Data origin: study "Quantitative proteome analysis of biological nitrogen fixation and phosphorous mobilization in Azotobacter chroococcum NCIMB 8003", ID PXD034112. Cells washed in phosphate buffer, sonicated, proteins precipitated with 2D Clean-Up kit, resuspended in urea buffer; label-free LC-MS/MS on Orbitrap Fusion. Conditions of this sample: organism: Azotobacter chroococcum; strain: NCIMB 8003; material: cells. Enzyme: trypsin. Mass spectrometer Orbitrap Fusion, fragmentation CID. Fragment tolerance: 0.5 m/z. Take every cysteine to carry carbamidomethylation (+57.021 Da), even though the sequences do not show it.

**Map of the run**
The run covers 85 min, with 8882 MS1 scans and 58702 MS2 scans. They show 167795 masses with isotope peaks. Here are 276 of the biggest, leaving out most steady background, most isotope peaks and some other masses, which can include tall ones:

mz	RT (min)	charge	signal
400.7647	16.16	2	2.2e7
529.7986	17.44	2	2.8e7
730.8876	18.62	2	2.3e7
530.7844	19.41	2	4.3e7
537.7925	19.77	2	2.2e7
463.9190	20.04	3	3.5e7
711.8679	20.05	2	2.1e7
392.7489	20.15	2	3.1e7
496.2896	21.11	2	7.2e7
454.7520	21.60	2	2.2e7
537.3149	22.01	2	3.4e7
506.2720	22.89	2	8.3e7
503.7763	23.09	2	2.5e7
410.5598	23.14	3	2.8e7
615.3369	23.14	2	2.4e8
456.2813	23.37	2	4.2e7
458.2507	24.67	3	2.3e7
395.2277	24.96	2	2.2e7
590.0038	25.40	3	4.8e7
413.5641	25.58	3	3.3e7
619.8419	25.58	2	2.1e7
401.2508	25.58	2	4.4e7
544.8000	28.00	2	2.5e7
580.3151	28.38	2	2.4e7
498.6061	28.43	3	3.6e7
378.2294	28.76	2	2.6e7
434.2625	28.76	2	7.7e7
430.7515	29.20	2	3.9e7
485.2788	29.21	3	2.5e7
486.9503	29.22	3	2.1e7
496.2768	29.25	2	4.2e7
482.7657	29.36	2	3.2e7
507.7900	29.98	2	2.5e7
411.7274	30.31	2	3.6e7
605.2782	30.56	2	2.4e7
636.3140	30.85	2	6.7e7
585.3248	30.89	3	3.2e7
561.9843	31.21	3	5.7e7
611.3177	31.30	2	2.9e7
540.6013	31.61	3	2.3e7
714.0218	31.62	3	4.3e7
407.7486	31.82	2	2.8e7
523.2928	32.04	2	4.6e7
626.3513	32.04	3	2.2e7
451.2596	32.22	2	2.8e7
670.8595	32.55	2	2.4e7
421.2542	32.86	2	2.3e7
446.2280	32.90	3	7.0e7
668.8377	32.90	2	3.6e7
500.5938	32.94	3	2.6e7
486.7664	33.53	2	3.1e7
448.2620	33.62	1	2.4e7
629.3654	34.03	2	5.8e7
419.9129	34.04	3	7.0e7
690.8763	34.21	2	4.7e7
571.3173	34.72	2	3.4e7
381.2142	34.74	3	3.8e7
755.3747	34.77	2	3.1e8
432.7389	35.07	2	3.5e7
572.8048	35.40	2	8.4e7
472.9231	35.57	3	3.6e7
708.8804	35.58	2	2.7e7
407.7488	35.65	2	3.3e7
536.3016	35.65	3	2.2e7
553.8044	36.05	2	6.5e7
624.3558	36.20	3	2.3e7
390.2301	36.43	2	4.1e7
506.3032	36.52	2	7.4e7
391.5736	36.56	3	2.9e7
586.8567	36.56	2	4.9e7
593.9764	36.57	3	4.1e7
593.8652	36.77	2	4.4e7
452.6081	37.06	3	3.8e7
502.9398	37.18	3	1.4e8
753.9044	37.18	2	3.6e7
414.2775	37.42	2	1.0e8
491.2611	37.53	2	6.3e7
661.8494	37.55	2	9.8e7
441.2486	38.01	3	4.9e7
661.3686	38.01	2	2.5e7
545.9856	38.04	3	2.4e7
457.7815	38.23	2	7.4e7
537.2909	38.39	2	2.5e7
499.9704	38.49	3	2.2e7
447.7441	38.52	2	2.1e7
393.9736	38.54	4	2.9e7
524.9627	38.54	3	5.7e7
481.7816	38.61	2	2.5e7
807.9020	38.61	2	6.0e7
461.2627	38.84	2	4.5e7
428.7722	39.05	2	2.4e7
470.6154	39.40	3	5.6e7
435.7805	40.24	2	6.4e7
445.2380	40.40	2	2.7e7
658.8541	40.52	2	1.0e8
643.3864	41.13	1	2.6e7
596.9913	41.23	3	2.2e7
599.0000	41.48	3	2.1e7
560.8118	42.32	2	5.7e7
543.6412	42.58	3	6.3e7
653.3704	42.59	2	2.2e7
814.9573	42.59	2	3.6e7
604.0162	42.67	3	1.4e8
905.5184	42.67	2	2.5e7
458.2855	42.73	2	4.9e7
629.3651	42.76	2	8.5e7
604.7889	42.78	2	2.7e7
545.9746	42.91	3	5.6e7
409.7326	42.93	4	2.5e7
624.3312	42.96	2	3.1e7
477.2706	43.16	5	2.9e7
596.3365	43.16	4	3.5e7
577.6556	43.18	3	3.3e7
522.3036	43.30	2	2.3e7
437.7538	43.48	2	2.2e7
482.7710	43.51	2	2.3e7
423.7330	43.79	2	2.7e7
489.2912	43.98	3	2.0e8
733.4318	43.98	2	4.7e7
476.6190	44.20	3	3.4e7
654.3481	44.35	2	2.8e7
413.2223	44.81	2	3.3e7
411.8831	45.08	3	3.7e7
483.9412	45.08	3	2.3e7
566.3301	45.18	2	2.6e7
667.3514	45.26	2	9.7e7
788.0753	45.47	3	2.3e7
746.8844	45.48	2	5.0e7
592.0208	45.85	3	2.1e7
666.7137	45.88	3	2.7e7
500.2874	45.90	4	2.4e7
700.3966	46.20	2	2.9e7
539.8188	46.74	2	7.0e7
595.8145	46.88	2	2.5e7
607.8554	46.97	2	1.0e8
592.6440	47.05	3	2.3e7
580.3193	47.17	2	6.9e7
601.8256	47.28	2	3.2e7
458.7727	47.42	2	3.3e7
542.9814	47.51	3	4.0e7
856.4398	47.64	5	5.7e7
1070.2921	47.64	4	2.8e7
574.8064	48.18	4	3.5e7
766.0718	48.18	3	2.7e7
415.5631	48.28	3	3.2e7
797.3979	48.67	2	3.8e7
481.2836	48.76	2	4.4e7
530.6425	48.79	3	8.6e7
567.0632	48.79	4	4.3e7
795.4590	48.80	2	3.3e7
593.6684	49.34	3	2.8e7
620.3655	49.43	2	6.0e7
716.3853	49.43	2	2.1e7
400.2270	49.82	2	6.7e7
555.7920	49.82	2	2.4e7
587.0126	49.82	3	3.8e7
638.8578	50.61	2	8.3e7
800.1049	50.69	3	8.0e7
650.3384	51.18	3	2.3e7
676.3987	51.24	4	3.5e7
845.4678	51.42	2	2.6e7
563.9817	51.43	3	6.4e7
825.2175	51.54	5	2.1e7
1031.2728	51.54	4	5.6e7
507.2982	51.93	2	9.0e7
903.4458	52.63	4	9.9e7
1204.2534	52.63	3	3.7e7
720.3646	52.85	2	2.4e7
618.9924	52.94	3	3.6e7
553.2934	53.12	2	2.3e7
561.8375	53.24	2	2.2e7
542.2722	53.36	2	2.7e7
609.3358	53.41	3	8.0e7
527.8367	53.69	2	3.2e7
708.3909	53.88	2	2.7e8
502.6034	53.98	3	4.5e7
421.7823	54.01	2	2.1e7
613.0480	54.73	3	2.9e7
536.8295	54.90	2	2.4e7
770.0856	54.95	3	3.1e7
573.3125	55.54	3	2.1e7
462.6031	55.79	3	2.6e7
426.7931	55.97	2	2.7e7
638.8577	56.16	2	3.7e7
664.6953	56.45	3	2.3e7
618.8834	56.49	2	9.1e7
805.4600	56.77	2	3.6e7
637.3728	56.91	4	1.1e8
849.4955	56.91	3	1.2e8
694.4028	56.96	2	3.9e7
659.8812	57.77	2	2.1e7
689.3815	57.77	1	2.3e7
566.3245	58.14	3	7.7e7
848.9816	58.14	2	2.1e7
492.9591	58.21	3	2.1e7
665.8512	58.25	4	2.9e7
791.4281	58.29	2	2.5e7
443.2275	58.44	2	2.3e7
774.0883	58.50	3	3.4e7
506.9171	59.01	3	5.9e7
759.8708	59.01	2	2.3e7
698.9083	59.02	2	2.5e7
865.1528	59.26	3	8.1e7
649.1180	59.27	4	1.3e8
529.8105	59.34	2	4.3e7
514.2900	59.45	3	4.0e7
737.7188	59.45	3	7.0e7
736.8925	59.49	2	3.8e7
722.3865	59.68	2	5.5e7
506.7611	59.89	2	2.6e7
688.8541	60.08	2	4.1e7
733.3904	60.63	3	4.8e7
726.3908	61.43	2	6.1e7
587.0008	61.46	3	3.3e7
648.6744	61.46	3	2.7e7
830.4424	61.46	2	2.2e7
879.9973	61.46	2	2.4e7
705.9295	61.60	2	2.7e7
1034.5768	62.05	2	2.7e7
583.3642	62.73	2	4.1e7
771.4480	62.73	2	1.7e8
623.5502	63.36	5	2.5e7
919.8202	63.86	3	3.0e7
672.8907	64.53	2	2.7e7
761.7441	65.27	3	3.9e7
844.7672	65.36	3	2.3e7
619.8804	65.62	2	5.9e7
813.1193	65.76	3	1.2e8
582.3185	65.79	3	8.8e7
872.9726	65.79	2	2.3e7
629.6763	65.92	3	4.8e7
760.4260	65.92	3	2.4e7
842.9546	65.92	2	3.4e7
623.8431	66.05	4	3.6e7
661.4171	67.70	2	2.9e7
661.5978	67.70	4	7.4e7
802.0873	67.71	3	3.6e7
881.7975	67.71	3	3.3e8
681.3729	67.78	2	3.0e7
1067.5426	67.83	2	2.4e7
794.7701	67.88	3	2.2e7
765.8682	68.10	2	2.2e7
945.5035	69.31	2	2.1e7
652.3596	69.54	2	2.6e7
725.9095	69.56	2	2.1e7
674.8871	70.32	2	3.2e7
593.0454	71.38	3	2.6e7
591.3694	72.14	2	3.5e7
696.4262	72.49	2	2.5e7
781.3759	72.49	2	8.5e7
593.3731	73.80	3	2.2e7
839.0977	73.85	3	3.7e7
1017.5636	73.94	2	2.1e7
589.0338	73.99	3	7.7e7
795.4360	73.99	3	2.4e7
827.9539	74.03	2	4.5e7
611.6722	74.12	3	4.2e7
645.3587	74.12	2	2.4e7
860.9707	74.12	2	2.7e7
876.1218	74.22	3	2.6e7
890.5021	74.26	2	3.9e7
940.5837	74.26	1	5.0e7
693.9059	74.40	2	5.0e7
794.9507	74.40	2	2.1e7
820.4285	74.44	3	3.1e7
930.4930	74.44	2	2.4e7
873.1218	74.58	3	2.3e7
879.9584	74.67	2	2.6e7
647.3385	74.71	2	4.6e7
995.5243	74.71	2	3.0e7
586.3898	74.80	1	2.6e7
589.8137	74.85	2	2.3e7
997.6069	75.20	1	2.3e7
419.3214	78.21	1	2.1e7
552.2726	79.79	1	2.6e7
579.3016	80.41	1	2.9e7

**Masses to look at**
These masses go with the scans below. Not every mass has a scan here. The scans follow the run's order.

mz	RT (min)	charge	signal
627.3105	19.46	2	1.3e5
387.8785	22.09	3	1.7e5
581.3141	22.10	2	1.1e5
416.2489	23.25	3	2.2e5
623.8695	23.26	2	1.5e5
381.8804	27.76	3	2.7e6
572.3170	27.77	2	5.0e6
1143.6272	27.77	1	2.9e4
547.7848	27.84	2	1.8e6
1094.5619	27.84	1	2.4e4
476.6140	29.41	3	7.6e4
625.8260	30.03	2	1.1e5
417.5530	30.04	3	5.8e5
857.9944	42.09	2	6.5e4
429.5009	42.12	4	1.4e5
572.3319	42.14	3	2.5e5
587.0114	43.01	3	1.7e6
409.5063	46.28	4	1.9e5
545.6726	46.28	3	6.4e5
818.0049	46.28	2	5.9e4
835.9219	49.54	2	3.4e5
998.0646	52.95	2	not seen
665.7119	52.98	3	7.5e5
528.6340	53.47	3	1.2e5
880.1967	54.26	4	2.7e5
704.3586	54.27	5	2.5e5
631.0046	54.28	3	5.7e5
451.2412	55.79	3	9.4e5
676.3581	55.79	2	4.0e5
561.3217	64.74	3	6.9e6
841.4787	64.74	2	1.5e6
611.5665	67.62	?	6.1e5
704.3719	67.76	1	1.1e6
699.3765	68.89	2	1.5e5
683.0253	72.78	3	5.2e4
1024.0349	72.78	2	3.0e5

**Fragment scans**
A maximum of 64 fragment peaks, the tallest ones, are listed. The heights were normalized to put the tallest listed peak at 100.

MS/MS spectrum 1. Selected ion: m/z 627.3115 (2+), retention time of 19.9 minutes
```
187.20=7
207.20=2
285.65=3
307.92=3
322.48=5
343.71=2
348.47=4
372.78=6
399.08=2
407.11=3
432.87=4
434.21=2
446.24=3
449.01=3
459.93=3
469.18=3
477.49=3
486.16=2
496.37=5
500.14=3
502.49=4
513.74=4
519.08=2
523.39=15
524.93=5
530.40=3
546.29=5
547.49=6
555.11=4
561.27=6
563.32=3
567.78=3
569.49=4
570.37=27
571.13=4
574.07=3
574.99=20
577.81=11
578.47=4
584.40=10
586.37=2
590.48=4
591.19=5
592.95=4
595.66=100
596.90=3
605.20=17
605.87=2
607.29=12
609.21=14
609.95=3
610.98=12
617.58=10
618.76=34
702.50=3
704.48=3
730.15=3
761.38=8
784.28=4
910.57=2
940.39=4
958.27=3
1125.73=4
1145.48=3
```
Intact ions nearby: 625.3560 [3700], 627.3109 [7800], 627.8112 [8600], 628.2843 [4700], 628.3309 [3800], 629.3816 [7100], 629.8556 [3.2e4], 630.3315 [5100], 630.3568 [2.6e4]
Possible identities: unidentified

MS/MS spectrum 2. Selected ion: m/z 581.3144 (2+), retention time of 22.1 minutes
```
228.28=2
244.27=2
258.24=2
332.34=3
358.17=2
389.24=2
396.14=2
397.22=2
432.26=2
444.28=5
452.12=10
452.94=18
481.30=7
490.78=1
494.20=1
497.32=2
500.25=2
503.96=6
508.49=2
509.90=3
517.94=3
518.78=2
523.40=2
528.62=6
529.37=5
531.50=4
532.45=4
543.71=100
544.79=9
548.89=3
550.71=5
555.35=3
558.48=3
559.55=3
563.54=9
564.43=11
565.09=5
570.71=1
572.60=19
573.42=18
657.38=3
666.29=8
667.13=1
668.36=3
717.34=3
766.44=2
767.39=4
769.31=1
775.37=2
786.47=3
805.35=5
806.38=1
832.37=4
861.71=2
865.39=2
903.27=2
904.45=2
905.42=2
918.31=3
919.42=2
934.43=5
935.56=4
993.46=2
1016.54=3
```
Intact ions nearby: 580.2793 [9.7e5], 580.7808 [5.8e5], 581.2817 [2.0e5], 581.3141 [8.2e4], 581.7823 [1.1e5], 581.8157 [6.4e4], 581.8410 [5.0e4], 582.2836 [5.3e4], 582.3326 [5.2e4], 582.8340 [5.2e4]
Possible identities:
  VKEHFYNPK (strong, 90%)
Peak labels: 572.60 precursor-H2O^2+; 934.43 y7; 805.35 y6; 935.56 y7 13C; 668.36 y5; 918.31 b7; 786.47 b6-H2O; 806.38 y6 13C

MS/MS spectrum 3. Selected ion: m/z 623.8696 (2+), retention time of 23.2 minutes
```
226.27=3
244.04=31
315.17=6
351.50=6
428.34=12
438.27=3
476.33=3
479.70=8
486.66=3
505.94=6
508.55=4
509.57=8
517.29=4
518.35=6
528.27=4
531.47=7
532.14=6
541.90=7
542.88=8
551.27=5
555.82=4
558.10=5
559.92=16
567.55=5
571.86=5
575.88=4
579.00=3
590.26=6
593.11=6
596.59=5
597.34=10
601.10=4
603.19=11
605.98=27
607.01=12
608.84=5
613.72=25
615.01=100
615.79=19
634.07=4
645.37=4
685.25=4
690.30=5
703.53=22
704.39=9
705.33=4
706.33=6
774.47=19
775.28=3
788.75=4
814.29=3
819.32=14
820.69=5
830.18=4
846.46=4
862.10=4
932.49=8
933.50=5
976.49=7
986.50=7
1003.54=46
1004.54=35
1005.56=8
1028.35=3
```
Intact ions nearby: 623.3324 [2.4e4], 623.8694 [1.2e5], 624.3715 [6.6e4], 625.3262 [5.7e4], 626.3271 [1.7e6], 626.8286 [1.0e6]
Possible identities:
  EIYRKEIAPK (strong, 90%)
Peak labels: 615.01 precursor-H2O^2+; 1003.54 b8; 1004.54 y8; 244.04 y2; 819.32 b6; 428.34 y4; 932.49 b7; 1005.56 y8 13C; 315.17 y3; 933.50 b7 13C; 690.30 b5

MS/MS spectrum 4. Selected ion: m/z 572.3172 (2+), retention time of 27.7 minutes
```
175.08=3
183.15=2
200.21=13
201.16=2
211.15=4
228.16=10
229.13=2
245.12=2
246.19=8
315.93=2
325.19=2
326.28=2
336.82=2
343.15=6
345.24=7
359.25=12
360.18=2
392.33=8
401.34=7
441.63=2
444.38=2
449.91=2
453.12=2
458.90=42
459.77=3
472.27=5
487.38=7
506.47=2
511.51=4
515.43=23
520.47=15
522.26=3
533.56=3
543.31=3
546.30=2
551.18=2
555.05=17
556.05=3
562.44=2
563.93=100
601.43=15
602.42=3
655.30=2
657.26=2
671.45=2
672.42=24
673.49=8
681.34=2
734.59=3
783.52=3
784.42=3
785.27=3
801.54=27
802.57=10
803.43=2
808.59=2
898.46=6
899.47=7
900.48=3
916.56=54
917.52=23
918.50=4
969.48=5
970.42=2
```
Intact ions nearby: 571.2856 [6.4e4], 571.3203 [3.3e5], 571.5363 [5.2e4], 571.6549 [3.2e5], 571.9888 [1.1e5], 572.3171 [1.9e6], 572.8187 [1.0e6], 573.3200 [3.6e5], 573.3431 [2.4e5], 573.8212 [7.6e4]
Possible identities:
  NLDEANKLAR (very strong, 99%)
Peak labels: 916.56 y8; 458.90 y8^2+; 801.54 y7; 672.42 y6; 917.52 y8 13C; 515.43 y9^2+; 601.43 y5; 200.21 a2; 359.25 y3; 802.57 y7 13C; 228.16 b2; 246.19 y2; 673.49 y6 13C; 392.33 y7-H2O^2+; 899.47 y8-NH3; 487.38 y4; 401.34 y7^2+; 343.15 b3; 969.48 b9; 472.27 b4; 211.15 b2-NH3; 543.31 b5; 602.42 y5 13C; 783.52 y7-H2O; 900.48 y8-NH3 13C; 175.08 y1; 326.28 b3-NH3; 360.18 y3 13C; 970.42 b9 13C; 325.19 b3-H2O

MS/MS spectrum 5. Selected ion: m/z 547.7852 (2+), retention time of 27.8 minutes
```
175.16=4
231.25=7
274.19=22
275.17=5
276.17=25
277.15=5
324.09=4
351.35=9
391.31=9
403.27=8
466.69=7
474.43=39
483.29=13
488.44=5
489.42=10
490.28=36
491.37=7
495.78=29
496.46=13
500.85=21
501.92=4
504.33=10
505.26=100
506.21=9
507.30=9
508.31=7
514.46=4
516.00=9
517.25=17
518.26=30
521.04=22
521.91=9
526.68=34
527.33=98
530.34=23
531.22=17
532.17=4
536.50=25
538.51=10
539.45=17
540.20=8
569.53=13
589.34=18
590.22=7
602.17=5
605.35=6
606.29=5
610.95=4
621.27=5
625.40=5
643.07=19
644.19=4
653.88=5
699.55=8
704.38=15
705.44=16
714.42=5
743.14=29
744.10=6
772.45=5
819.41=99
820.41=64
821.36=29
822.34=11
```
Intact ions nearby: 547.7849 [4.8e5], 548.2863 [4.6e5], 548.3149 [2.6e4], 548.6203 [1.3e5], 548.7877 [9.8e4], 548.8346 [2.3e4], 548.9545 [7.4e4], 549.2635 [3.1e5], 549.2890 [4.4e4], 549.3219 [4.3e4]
Possible identities:
  FKDDVSEVR (very strong, 99%)
Peak labels: 819.41 y7; 820.41 y7 13C; 474.43 y8^2+; 490.28 y4; 276.17 b2; 274.19 y2; 589.34 y5; 704.38 y6; 391.31 b3; 403.27 y3; 491.37 y4 13C; 590.22 y5 13C; 605.35 b5; 175.16 y1

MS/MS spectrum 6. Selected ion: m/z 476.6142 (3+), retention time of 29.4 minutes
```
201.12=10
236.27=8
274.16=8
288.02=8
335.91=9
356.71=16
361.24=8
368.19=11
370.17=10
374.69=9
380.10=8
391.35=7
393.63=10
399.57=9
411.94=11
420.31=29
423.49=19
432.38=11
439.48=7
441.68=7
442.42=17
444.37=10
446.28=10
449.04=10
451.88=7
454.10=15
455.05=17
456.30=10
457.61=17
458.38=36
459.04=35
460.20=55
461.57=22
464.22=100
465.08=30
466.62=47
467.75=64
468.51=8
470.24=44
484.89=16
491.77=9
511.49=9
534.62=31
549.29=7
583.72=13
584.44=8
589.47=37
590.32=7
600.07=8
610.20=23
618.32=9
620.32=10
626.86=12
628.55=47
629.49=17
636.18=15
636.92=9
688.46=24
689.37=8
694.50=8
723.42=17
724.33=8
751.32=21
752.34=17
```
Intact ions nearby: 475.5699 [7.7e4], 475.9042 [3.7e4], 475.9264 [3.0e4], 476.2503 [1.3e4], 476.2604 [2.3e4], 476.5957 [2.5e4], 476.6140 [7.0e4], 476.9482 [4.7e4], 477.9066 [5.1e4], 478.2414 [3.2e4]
Possible identities:
  GRREGAIVEVVSR (very strong, 99%)
Peak labels: 460.20 y4; 589.47 y5; 534.62 b10^2+; 420.31 b8^2+; 688.46 y6; 484.89 b9^2+; 370.17 b3; 361.24 y3; 689.37 y6 13C; 590.32 y5 13C

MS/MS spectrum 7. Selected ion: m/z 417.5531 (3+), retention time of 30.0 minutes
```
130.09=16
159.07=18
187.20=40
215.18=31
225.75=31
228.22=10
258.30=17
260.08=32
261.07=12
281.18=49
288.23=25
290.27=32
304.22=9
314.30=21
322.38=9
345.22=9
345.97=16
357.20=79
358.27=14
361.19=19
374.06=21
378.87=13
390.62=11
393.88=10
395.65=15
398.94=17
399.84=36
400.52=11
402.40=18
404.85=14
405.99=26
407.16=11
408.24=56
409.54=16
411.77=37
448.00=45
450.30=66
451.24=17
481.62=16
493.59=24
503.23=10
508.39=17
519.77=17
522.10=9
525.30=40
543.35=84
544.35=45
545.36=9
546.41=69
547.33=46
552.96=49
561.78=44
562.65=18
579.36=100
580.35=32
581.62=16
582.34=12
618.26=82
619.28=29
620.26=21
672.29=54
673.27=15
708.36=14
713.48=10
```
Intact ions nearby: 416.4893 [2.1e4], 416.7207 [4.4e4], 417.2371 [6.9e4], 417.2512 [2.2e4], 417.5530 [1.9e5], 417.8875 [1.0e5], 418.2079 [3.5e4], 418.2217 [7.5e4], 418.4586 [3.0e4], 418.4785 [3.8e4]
Possible identities:
  RAEWEEFRK (very strong, 99%)
Peak labels: 579.36 y4; 543.35 b4; 357.20 b3; 450.30 y3; 672.29 b5; 552.96 b8^2+; 448.00 y6^2+; 411.77 precursor-H2O^3+; 580.35 y4 13C; 290.27 y4^2+; 159.07 imm W; 451.24 y3 13C; 130.09 y1-NH3; 673.27 b5 13C; 358.27 b3 13C; 708.36 y5; 228.22 b2

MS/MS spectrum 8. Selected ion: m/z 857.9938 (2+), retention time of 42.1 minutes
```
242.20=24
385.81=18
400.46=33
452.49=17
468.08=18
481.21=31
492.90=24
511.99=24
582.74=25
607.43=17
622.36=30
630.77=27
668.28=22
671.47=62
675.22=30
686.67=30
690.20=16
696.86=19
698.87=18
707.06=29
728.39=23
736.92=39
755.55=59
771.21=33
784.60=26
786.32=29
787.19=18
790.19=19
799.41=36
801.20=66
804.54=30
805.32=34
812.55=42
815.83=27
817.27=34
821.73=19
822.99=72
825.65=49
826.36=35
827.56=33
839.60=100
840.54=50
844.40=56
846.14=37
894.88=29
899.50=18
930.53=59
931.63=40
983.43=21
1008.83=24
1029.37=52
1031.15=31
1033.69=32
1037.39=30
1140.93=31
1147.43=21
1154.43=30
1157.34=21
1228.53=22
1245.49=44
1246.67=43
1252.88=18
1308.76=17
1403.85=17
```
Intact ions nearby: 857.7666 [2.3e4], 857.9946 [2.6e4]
Possible identities:
  IEKVTDVLKEGQEVK (very strong, 99%)
Peak labels: 801.20 y14^2+; 930.53 y8; 1029.37 y9; 1245.49 y11; 931.63 y8 13C; 736.92 y13^2+; 817.27 y7; 668.28 b6-H2O; 1228.53 y11-NH3

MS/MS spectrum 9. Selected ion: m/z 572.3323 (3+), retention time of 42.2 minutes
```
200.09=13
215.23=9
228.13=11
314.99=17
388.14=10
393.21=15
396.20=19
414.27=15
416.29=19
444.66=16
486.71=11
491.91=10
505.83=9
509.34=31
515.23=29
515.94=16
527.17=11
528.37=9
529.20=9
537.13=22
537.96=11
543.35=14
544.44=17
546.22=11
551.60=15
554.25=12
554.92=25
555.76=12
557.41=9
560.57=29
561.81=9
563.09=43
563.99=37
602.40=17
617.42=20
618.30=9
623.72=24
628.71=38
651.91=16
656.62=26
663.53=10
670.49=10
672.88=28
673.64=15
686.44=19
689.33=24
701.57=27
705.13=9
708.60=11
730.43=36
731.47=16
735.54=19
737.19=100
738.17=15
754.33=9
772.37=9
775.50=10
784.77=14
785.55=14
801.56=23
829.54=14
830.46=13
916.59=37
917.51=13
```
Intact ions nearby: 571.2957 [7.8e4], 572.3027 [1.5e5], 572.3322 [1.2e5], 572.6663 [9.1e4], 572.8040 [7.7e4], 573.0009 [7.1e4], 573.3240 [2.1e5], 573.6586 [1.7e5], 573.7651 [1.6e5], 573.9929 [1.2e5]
Possible identities:
  IEKVTDVLKEGQEVK (very strong, 99%)
Peak labels: 737.19 y13^2+; 672.88 y12^2+; 623.72 y11^2+; 689.33 y6; 801.56 y14^2+; 735.54 b13^2+; 686.44 b6; 393.21 b7^2+; 543.35 y5-NH3 or a5; 215.23 a2

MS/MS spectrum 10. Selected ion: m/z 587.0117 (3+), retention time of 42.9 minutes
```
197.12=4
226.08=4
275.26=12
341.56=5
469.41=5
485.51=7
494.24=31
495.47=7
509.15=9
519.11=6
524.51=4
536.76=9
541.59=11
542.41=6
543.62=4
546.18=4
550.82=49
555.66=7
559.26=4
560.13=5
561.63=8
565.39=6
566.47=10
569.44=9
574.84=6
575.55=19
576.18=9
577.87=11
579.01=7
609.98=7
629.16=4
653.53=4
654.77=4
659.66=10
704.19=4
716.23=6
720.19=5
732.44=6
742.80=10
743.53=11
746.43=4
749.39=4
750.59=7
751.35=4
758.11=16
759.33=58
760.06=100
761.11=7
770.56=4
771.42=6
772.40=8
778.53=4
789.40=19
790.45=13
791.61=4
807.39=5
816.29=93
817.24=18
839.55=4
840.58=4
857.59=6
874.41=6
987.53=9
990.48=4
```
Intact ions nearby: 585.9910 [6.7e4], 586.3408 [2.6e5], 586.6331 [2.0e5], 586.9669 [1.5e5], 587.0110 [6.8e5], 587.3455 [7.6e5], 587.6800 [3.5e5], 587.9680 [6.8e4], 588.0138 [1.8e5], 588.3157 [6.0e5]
Possible identities:
  KISLVTGASLGNDLDKK (very strong, 99%)
Peak labels: 816.29 y16^2+; 759.33 y15^2+; 789.40 y7; 275.26 y2; 541.59 b5; 659.66 y13^2+; 742.80 b15^2+; 772.40 y7-NH3; 609.98 y12^2+; 771.42 y7-H2O; 732.44 y6; 857.59 b9; 770.56 b8; 839.55 b9-H2O

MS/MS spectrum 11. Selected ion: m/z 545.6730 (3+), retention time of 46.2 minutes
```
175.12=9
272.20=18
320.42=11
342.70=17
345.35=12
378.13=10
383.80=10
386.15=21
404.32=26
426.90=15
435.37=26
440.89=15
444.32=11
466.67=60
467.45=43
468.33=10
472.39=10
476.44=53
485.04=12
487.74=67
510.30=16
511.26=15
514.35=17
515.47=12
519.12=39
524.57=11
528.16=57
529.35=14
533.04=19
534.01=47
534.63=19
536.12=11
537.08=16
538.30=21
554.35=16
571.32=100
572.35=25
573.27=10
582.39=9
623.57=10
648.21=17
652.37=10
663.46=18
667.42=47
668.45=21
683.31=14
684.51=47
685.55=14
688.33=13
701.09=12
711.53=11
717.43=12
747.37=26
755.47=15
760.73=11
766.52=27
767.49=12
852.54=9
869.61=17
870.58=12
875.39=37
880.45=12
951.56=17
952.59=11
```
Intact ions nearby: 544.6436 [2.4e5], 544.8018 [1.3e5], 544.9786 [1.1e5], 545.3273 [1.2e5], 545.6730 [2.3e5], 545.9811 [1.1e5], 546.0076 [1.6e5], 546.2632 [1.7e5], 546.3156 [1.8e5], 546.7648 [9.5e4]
Possible identities:
  GRLNLLVNALGKNPR (very strong, 99%)
Peak labels: 571.32 y5; 487.74 b14^3+; 476.44 b9^2+; 667.42 b6; 684.51 y6; 766.52 b7; 435.37 y8^2+; 572.35 y5 13C; 386.15 y3; 668.45 b6 13C; 533.04 b10^2+; 272.20 y2; 951.56 b9; 514.35 y4; 342.70 y6^2+; 554.35 b5; 755.47 y7; 440.89 b8^2+; 685.55 y6 13C; 485.04 y9^2+; 880.45 b8; 767.49 b7 13C; 711.53 y13^2+; 952.59 b9 13C; 383.80 b7^2+; 175.12 y1

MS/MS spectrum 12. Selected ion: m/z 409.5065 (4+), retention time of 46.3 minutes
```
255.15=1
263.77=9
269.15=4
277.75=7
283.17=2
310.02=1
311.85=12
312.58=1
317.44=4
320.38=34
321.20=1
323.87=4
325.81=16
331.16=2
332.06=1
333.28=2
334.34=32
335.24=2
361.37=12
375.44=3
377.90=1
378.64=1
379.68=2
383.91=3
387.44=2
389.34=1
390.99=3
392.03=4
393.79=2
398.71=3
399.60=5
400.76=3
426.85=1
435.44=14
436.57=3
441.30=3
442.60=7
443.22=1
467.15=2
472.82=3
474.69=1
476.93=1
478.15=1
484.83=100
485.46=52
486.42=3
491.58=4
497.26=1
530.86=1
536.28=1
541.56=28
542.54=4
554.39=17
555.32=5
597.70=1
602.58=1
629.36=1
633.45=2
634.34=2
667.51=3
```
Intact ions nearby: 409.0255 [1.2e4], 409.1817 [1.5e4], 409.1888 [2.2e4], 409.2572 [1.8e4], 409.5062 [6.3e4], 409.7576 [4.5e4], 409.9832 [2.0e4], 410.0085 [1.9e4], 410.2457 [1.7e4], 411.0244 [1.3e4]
Same neutral mass as scan 11, at another charge and at about the same time. Recurring here: that scan's b5, b6, b7^2+, y8^2+ and y9^2+.
Possible identities:
  GRLNLLVNALGKNPR (very strong, 99%)
Peak labels: 484.83 y9^2+; 334.34 b6^2+; 541.56 y10^2+; 554.39 b5; 435.44 y8^2+; 361.37 y10^3+; 555.32 b5 13C; 383.91 b7^2+; 441.30 b4; 667.51 b6

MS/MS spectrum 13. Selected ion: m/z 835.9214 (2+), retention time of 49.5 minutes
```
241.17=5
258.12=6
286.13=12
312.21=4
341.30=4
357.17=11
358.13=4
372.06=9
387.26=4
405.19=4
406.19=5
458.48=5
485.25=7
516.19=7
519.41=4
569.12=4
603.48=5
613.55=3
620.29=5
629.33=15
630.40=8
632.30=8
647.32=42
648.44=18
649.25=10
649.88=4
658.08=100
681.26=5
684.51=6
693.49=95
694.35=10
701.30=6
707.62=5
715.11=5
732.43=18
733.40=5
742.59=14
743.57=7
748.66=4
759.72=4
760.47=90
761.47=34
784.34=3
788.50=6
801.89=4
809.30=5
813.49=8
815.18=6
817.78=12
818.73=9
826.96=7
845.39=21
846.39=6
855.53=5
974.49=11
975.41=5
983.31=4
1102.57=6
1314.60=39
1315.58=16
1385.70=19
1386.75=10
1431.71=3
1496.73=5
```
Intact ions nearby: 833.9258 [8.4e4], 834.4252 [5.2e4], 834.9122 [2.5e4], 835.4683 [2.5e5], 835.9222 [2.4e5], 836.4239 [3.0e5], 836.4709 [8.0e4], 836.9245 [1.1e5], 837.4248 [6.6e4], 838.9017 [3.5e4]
Possible identities:
  WVAPDQEGSNEALVR (very strong, 99%)
Peak labels: 658.08 y12^2+; 693.49 y13^2+; 1314.60 y12; 845.39 y8; 1385.70 y13; 1315.58 y12 13C; 286.13 b2; 357.17 b3; 974.49 y9; 1386.75 y13 13C; 826.96 precursor-H2O^2+; 846.39 y8 13C; 788.50 y7; 258.12 a2; 1102.57 y10; 701.30 y6; 975.41 y9 13C; 1496.73 b14; 809.30 b7-NH3; 569.12 b5; 387.26 y3

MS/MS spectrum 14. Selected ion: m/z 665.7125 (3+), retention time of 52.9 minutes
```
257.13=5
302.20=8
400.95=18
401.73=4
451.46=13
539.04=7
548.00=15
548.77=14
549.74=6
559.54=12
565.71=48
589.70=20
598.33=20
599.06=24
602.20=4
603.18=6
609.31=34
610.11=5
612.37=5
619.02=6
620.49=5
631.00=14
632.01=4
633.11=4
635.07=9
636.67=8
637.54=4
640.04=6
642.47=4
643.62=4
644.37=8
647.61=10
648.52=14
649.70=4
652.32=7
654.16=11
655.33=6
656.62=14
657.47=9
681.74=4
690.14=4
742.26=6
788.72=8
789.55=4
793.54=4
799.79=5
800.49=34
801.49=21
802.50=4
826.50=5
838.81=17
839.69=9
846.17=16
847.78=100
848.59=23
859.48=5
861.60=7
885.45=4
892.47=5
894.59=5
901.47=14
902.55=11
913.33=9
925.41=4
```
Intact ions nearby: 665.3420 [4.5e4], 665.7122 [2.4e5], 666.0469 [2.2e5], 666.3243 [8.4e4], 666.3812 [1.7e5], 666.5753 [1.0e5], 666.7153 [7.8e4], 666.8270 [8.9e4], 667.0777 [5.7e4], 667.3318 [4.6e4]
Possible identities:
  GLMPNPKVGTVTPDVATAVK (very strong, 99%)
Peak labels: 847.78 y17^2+; 565.71 y17^3+; 800.49 y8; 609.31 y18^3+; 801.49 y8 13C; 598.33 b12^2+; 400.95 y8^2+; 548.00 b11^2+; 901.47 y9; 451.46 y9^2+; 913.33 y18^2+; 302.20 b3; 894.59 b9

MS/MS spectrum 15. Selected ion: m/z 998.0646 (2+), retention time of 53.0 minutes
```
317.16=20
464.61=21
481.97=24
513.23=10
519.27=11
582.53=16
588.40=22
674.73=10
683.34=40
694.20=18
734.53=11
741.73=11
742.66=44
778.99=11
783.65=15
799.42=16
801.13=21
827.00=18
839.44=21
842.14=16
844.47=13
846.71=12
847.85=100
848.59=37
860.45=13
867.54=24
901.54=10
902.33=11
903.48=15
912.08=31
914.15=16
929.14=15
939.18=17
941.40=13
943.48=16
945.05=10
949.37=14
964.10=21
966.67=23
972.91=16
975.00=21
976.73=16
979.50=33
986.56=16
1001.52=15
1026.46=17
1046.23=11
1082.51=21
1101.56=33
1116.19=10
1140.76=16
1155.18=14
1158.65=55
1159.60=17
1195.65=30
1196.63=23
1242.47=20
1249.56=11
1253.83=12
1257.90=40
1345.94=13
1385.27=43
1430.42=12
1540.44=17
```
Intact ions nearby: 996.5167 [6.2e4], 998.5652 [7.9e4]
Possible identities:
  GLMPNPKVGTVTPDVATAVK (very strong, 98%)
Peak labels: 847.85 y17^2+; 1158.65 y12; 1257.90 y13; 1101.56 y11; 1195.65 b12; 1196.63 b12 13C; 588.40 y6; 317.16 y3; 1159.60 y12 13C; 513.23 b5; 901.54 y9

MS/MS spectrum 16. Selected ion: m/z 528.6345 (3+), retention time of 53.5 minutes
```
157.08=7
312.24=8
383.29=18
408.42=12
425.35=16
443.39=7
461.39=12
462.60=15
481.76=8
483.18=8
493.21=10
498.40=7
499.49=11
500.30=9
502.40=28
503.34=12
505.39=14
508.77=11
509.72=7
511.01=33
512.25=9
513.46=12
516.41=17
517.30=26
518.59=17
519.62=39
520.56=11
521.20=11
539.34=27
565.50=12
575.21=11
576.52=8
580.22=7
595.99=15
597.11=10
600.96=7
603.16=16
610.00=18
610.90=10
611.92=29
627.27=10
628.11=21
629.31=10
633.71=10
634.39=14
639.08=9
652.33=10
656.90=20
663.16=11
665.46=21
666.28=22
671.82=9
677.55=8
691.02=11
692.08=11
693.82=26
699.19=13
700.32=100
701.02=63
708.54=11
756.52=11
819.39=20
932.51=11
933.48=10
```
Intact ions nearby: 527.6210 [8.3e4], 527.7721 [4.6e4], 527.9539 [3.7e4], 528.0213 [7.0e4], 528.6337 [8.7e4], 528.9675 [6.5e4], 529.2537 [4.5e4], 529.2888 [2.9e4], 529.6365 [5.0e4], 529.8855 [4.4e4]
Possible identities:
  ALSFREDILNLHR (very strong, 99%)
Peak labels: 700.32 y11^2+; 539.34 y4; 656.90 y10^2+; 819.39 b7; 383.29 y6^2+; 425.35 y3; 634.39 y5-H2O; 932.51 b8; 652.33 y5; 312.24 y2; 580.22 b10^2+

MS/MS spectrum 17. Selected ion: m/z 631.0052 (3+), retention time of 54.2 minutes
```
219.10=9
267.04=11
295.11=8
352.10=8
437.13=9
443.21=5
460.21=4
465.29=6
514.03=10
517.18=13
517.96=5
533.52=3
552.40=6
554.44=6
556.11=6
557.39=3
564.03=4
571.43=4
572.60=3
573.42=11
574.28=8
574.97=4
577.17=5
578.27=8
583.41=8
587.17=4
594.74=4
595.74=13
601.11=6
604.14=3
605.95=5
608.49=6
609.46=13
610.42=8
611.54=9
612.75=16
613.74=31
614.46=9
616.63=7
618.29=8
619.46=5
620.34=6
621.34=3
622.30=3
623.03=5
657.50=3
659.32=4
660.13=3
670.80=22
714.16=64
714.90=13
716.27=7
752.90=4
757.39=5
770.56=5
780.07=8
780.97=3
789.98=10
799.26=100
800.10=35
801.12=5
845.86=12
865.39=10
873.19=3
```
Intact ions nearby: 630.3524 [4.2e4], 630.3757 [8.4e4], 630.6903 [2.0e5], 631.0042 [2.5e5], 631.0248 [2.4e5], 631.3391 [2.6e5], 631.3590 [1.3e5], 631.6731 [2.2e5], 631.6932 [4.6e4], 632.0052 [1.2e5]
Possible identities:
  YMGLSANQPIGEIKVDR (very strong, 99%)
Peak labels: 799.26 y15^2+; 714.16 y13^2+; 670.80 y12^2+; 517.18 y4; 267.04 a2; 514.03 y9^2+ or y14^3+; 789.98 y15-H2O^2+; 865.39 b8; 437.13 a4; 352.10 b3; 578.27 y10^2+; 295.11 b2; 770.56 y14^2+

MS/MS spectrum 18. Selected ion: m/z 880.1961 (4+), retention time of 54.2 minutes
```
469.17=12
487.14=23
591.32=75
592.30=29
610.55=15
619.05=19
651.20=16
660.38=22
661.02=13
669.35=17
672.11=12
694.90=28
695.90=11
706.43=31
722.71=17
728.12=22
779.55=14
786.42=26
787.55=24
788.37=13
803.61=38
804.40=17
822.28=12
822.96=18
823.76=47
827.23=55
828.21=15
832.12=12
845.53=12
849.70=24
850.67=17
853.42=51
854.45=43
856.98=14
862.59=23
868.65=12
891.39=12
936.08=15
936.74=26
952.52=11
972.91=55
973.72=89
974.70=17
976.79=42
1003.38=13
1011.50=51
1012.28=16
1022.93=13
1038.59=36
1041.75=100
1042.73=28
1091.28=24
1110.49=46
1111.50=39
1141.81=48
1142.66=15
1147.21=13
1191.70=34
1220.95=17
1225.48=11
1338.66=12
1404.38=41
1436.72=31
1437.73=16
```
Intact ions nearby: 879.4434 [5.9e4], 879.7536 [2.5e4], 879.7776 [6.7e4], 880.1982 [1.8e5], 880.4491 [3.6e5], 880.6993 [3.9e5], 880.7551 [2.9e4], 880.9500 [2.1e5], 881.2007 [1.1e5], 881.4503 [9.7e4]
Possible identities:
  TEGAQPKPNDVVTVHYEGRLTDGTVFDSSIER (very strong, 99%)
Peak labels: 1041.75 y18^2+; 591.32 y5; 972.91 y17^2+; 853.42 y7; 1011.50 y27^3+; 1141.81 y20^2+; 1110.49 y10; 976.79 b27^3+; 1111.50 y10 13C; 803.61 b22^3+; 1038.59 b10; 706.43 y6; 1436.72 b14; 592.30 y5 13C; 694.90 y18^3+; 1091.28 y19^2+; 487.14 b5; 619.05 b12^2+; 669.35 b13^2+; 1437.73 b14 13C; 1147.21 b21^2+; 469.17 b5-H2O; 891.39 y16^2+; 1225.48 y11; 952.52 y8

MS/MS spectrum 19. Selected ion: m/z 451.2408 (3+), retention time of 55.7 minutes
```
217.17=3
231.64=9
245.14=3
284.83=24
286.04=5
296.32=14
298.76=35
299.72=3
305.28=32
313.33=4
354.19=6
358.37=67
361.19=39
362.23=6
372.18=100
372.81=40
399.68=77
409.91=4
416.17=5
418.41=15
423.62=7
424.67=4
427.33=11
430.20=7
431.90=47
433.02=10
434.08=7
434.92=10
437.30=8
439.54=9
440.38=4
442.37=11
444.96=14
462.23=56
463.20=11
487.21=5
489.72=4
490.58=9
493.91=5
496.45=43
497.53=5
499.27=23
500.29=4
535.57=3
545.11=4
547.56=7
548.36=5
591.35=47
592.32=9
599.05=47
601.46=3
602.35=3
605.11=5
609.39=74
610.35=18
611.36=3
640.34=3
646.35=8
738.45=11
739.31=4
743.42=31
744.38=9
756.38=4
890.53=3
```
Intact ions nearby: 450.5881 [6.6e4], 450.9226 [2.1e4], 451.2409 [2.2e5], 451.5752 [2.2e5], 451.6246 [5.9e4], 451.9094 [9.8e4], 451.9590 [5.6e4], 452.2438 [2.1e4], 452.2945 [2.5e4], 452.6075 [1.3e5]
Possible identities:
  GRVWPFFTGER (very strong, 99%)
Peak labels: 372.18 b6^2+; 609.39 y5; 462.23 y4; 496.45 b8^2+; 361.19 y3; 298.76 b5^2+; 305.28 y5^2+; 743.42 b6; 499.27 b4; 610.35 y5 13C; 418.41 y7-H2O^2+; 296.32 y5-H2O^2+ or b3-NH3; 427.33 y7^2+; 463.20 y4 13C; 744.38 b6 13C; 231.64 y4^2+; 362.23 y3 13C; 756.38 y6; 500.29 b4 13C; 313.33 b3; 890.53 b7

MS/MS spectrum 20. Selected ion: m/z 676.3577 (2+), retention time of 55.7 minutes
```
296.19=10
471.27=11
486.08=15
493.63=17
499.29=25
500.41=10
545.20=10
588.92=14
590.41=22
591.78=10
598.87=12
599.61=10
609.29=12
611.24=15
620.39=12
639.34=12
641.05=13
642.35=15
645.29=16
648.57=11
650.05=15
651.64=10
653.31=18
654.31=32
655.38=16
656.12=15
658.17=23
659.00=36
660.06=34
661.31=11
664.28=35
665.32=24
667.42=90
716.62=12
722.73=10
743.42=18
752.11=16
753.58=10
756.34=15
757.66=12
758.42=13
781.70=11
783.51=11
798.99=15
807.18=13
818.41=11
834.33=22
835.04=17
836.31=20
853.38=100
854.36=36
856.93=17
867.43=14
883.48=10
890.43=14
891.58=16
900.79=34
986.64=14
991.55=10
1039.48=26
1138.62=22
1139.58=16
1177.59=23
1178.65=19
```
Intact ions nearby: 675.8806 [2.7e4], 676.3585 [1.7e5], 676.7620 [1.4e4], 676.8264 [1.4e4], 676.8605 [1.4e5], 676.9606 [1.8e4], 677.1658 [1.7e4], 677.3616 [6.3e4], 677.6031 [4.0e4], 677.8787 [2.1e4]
Same neutral mass as scan 19, in a different charge state and at about the same time. The peaks in common include that scan's b4, b6, b7, y5 and y6.
Possible identities:
  GRVWPFFTGER (very strong, 99%)
Peak labels: 853.38 y7; 667.42 precursor-H2O^2+; 854.36 y7 13C; 1039.48 y8; 499.29 b4; 1177.59 b10; 1138.62 y9; 1178.65 b10 13C; 743.42 b6; 1139.58 y9 13C; 756.34 y6; 890.43 b7; 609.29 y5; 471.27 a4; 500.41 b4 13C; 296.19 b3-NH3; 991.55 b8

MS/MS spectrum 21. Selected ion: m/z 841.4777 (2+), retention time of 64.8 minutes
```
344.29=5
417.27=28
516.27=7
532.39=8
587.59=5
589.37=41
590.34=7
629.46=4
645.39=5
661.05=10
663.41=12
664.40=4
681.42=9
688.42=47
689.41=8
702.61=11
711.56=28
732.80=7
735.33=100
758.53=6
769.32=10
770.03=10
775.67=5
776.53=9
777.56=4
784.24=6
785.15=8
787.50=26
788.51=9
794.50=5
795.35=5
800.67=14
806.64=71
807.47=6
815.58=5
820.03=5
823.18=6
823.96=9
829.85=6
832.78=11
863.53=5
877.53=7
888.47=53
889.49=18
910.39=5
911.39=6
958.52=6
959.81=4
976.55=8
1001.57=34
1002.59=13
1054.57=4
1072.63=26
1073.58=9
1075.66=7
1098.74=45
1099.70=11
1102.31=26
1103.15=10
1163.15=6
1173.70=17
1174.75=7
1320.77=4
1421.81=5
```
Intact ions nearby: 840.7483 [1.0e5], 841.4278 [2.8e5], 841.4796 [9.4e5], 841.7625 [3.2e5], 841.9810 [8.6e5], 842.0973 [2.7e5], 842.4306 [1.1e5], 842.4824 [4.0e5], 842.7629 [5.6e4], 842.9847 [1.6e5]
Possible identities:
  IFTFTALTVVGDGKGR (very strong, 99%)
Peak labels: 888.47 y9; 688.42 y7; 589.37 y6; 1001.57 y10; 417.27 y4; 711.56 y14^2+; 1072.63 y11; 787.50 y8; 889.49 y9 13C; 1173.70 y12; 1002.59 y10 13C; 663.41 b6-H2O; 832.78 precursor-H2O^2+; 702.61 y14-H2O^2+; 661.05 y13^2+; 788.51 y8 13C; 1073.58 y11 13C; 776.53 b7-H2O; 681.42 b6; 532.39 y5; 785.15 y15^2+; 976.55 b9-H2O; 689.41 y7 13C; 590.34 y6 13C; 877.53 b8-H2O; 1174.75 y12 13C; 1075.66 b10-H2O; 587.59 y12^2+; 1421.81 y14; 794.50 b7; 344.29 b3-H2O; 1320.77 y13; 1054.57 y11-H2O; 777.56 b7-H2O 13C

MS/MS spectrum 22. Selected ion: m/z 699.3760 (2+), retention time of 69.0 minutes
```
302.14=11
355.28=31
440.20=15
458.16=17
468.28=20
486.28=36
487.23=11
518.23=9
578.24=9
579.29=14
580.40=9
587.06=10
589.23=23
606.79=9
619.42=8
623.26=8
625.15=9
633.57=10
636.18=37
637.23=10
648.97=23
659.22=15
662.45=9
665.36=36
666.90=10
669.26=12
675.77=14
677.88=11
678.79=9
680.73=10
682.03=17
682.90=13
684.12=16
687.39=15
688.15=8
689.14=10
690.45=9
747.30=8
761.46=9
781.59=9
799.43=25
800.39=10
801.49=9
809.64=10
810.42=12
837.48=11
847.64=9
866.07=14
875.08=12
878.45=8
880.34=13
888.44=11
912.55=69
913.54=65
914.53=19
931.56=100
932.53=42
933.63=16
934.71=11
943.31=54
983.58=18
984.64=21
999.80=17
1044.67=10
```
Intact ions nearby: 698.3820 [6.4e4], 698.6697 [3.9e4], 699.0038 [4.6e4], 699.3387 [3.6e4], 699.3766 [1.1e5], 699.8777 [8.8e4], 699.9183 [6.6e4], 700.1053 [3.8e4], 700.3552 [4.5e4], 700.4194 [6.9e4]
Possible identities:
  GEDIAPLLAEVDR (very strong, 98%)
Peak labels: 912.55 y8; 486.28 b5; 589.23 y5; 468.28 b5-H2O; 983.58 y9; 458.16 a5; 302.14 b3; 487.23 b5 13C; 809.64 b8; 690.45 precursor-H2O^2+; 518.23 y4

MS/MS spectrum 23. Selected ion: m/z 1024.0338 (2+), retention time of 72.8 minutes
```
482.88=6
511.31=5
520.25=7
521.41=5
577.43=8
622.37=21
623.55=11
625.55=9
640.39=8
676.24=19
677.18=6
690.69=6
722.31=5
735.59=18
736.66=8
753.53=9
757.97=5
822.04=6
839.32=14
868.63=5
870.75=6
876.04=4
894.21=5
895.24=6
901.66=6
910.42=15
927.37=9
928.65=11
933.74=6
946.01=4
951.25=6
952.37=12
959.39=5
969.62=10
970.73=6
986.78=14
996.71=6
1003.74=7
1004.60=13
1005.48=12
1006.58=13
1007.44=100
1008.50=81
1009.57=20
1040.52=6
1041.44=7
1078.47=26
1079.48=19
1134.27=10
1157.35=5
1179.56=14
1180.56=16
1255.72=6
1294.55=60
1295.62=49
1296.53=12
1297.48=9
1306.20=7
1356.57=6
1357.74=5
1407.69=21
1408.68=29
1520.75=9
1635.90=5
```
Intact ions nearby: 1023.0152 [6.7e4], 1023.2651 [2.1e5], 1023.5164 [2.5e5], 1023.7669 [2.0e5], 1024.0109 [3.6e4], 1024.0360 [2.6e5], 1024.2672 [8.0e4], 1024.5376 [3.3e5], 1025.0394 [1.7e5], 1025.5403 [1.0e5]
Possible identities:
  ELGINLIDTAPAYGVSEER (very strong, 99%)
Peak labels: 1007.44 y9; 1008.50 y9 13C; 1294.55 y12; 1295.62 y12 13C; 1078.47 y10; 622.37 b6-H2O; 1407.69 y13; 676.24 y6; 1079.48 y10 13C; 910.42 y8; 1179.56 y11; 839.32 y7; 952.37 b9-NH3; 623.55 b6-H2O 13C; 969.62 b9; 1520.75 y14; 753.53 b7; 640.39 b6; 520.25 y4; 970.73 b9 13C; 1040.52 b10; 677.18 y6 13C; 959.39 y18^2+

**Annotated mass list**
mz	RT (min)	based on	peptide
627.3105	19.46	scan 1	unknown
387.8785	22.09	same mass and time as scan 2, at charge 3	VKEHFYNPK
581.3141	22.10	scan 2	VKEHFYNPK
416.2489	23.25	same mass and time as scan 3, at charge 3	EIYRKEIAPK
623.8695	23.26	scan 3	EIYRKEIAPK
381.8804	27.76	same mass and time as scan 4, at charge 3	NLDEANKLAR
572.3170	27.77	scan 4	NLDEANKLAR
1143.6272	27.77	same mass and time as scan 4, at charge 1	NLDEANKLAR
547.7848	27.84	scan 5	FKDDVSEVR
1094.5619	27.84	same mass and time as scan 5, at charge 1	FKDDVSEVR
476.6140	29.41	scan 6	GRREGAIVEVVSR
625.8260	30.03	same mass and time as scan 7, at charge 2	RAEWEEFRK
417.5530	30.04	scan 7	RAEWEEFRK
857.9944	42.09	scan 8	IEKVTDVLKEGQEVK
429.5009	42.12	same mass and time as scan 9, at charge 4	IEKVTDVLKEGQEVK
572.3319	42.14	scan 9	IEKVTDVLKEGQEVK
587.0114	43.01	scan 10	KISLVTGASLGNDLDKK
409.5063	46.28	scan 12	GRLNLLVNALGKNPR
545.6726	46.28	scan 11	GRLNLLVNALGKNPR
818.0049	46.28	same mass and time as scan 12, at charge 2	GRLNLLVNALGKNPR
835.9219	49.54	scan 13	WVAPDQEGSNEALVR
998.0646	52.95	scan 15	GLMPNPKVGTVTPDVATAVK
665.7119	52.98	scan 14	GLMPNPKVGTVTPDVATAVK
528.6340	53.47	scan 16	ALSFREDILNLHR
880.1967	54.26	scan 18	TEGAQPKPNDVVTVHYEGRLTDGTVFDSSIER
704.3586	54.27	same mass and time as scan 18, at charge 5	TEGAQPKPNDVVTVHYEGRLTDGTVFDSSIER
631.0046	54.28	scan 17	YMGLSANQPIGEIKVDR
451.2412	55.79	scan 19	GRVWPFFTGER
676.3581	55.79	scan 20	GRVWPFFTGER
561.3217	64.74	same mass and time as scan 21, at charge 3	IFTFTALTVVGDGKGR
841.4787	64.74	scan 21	IFTFTALTVVGDGKGR
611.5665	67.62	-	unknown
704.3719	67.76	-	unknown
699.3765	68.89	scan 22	GEDIAPLLAEVDR
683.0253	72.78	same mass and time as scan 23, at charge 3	ELGINLIDTAPAYGVSEER
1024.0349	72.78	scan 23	ELGINLIDTAPAYGVSEER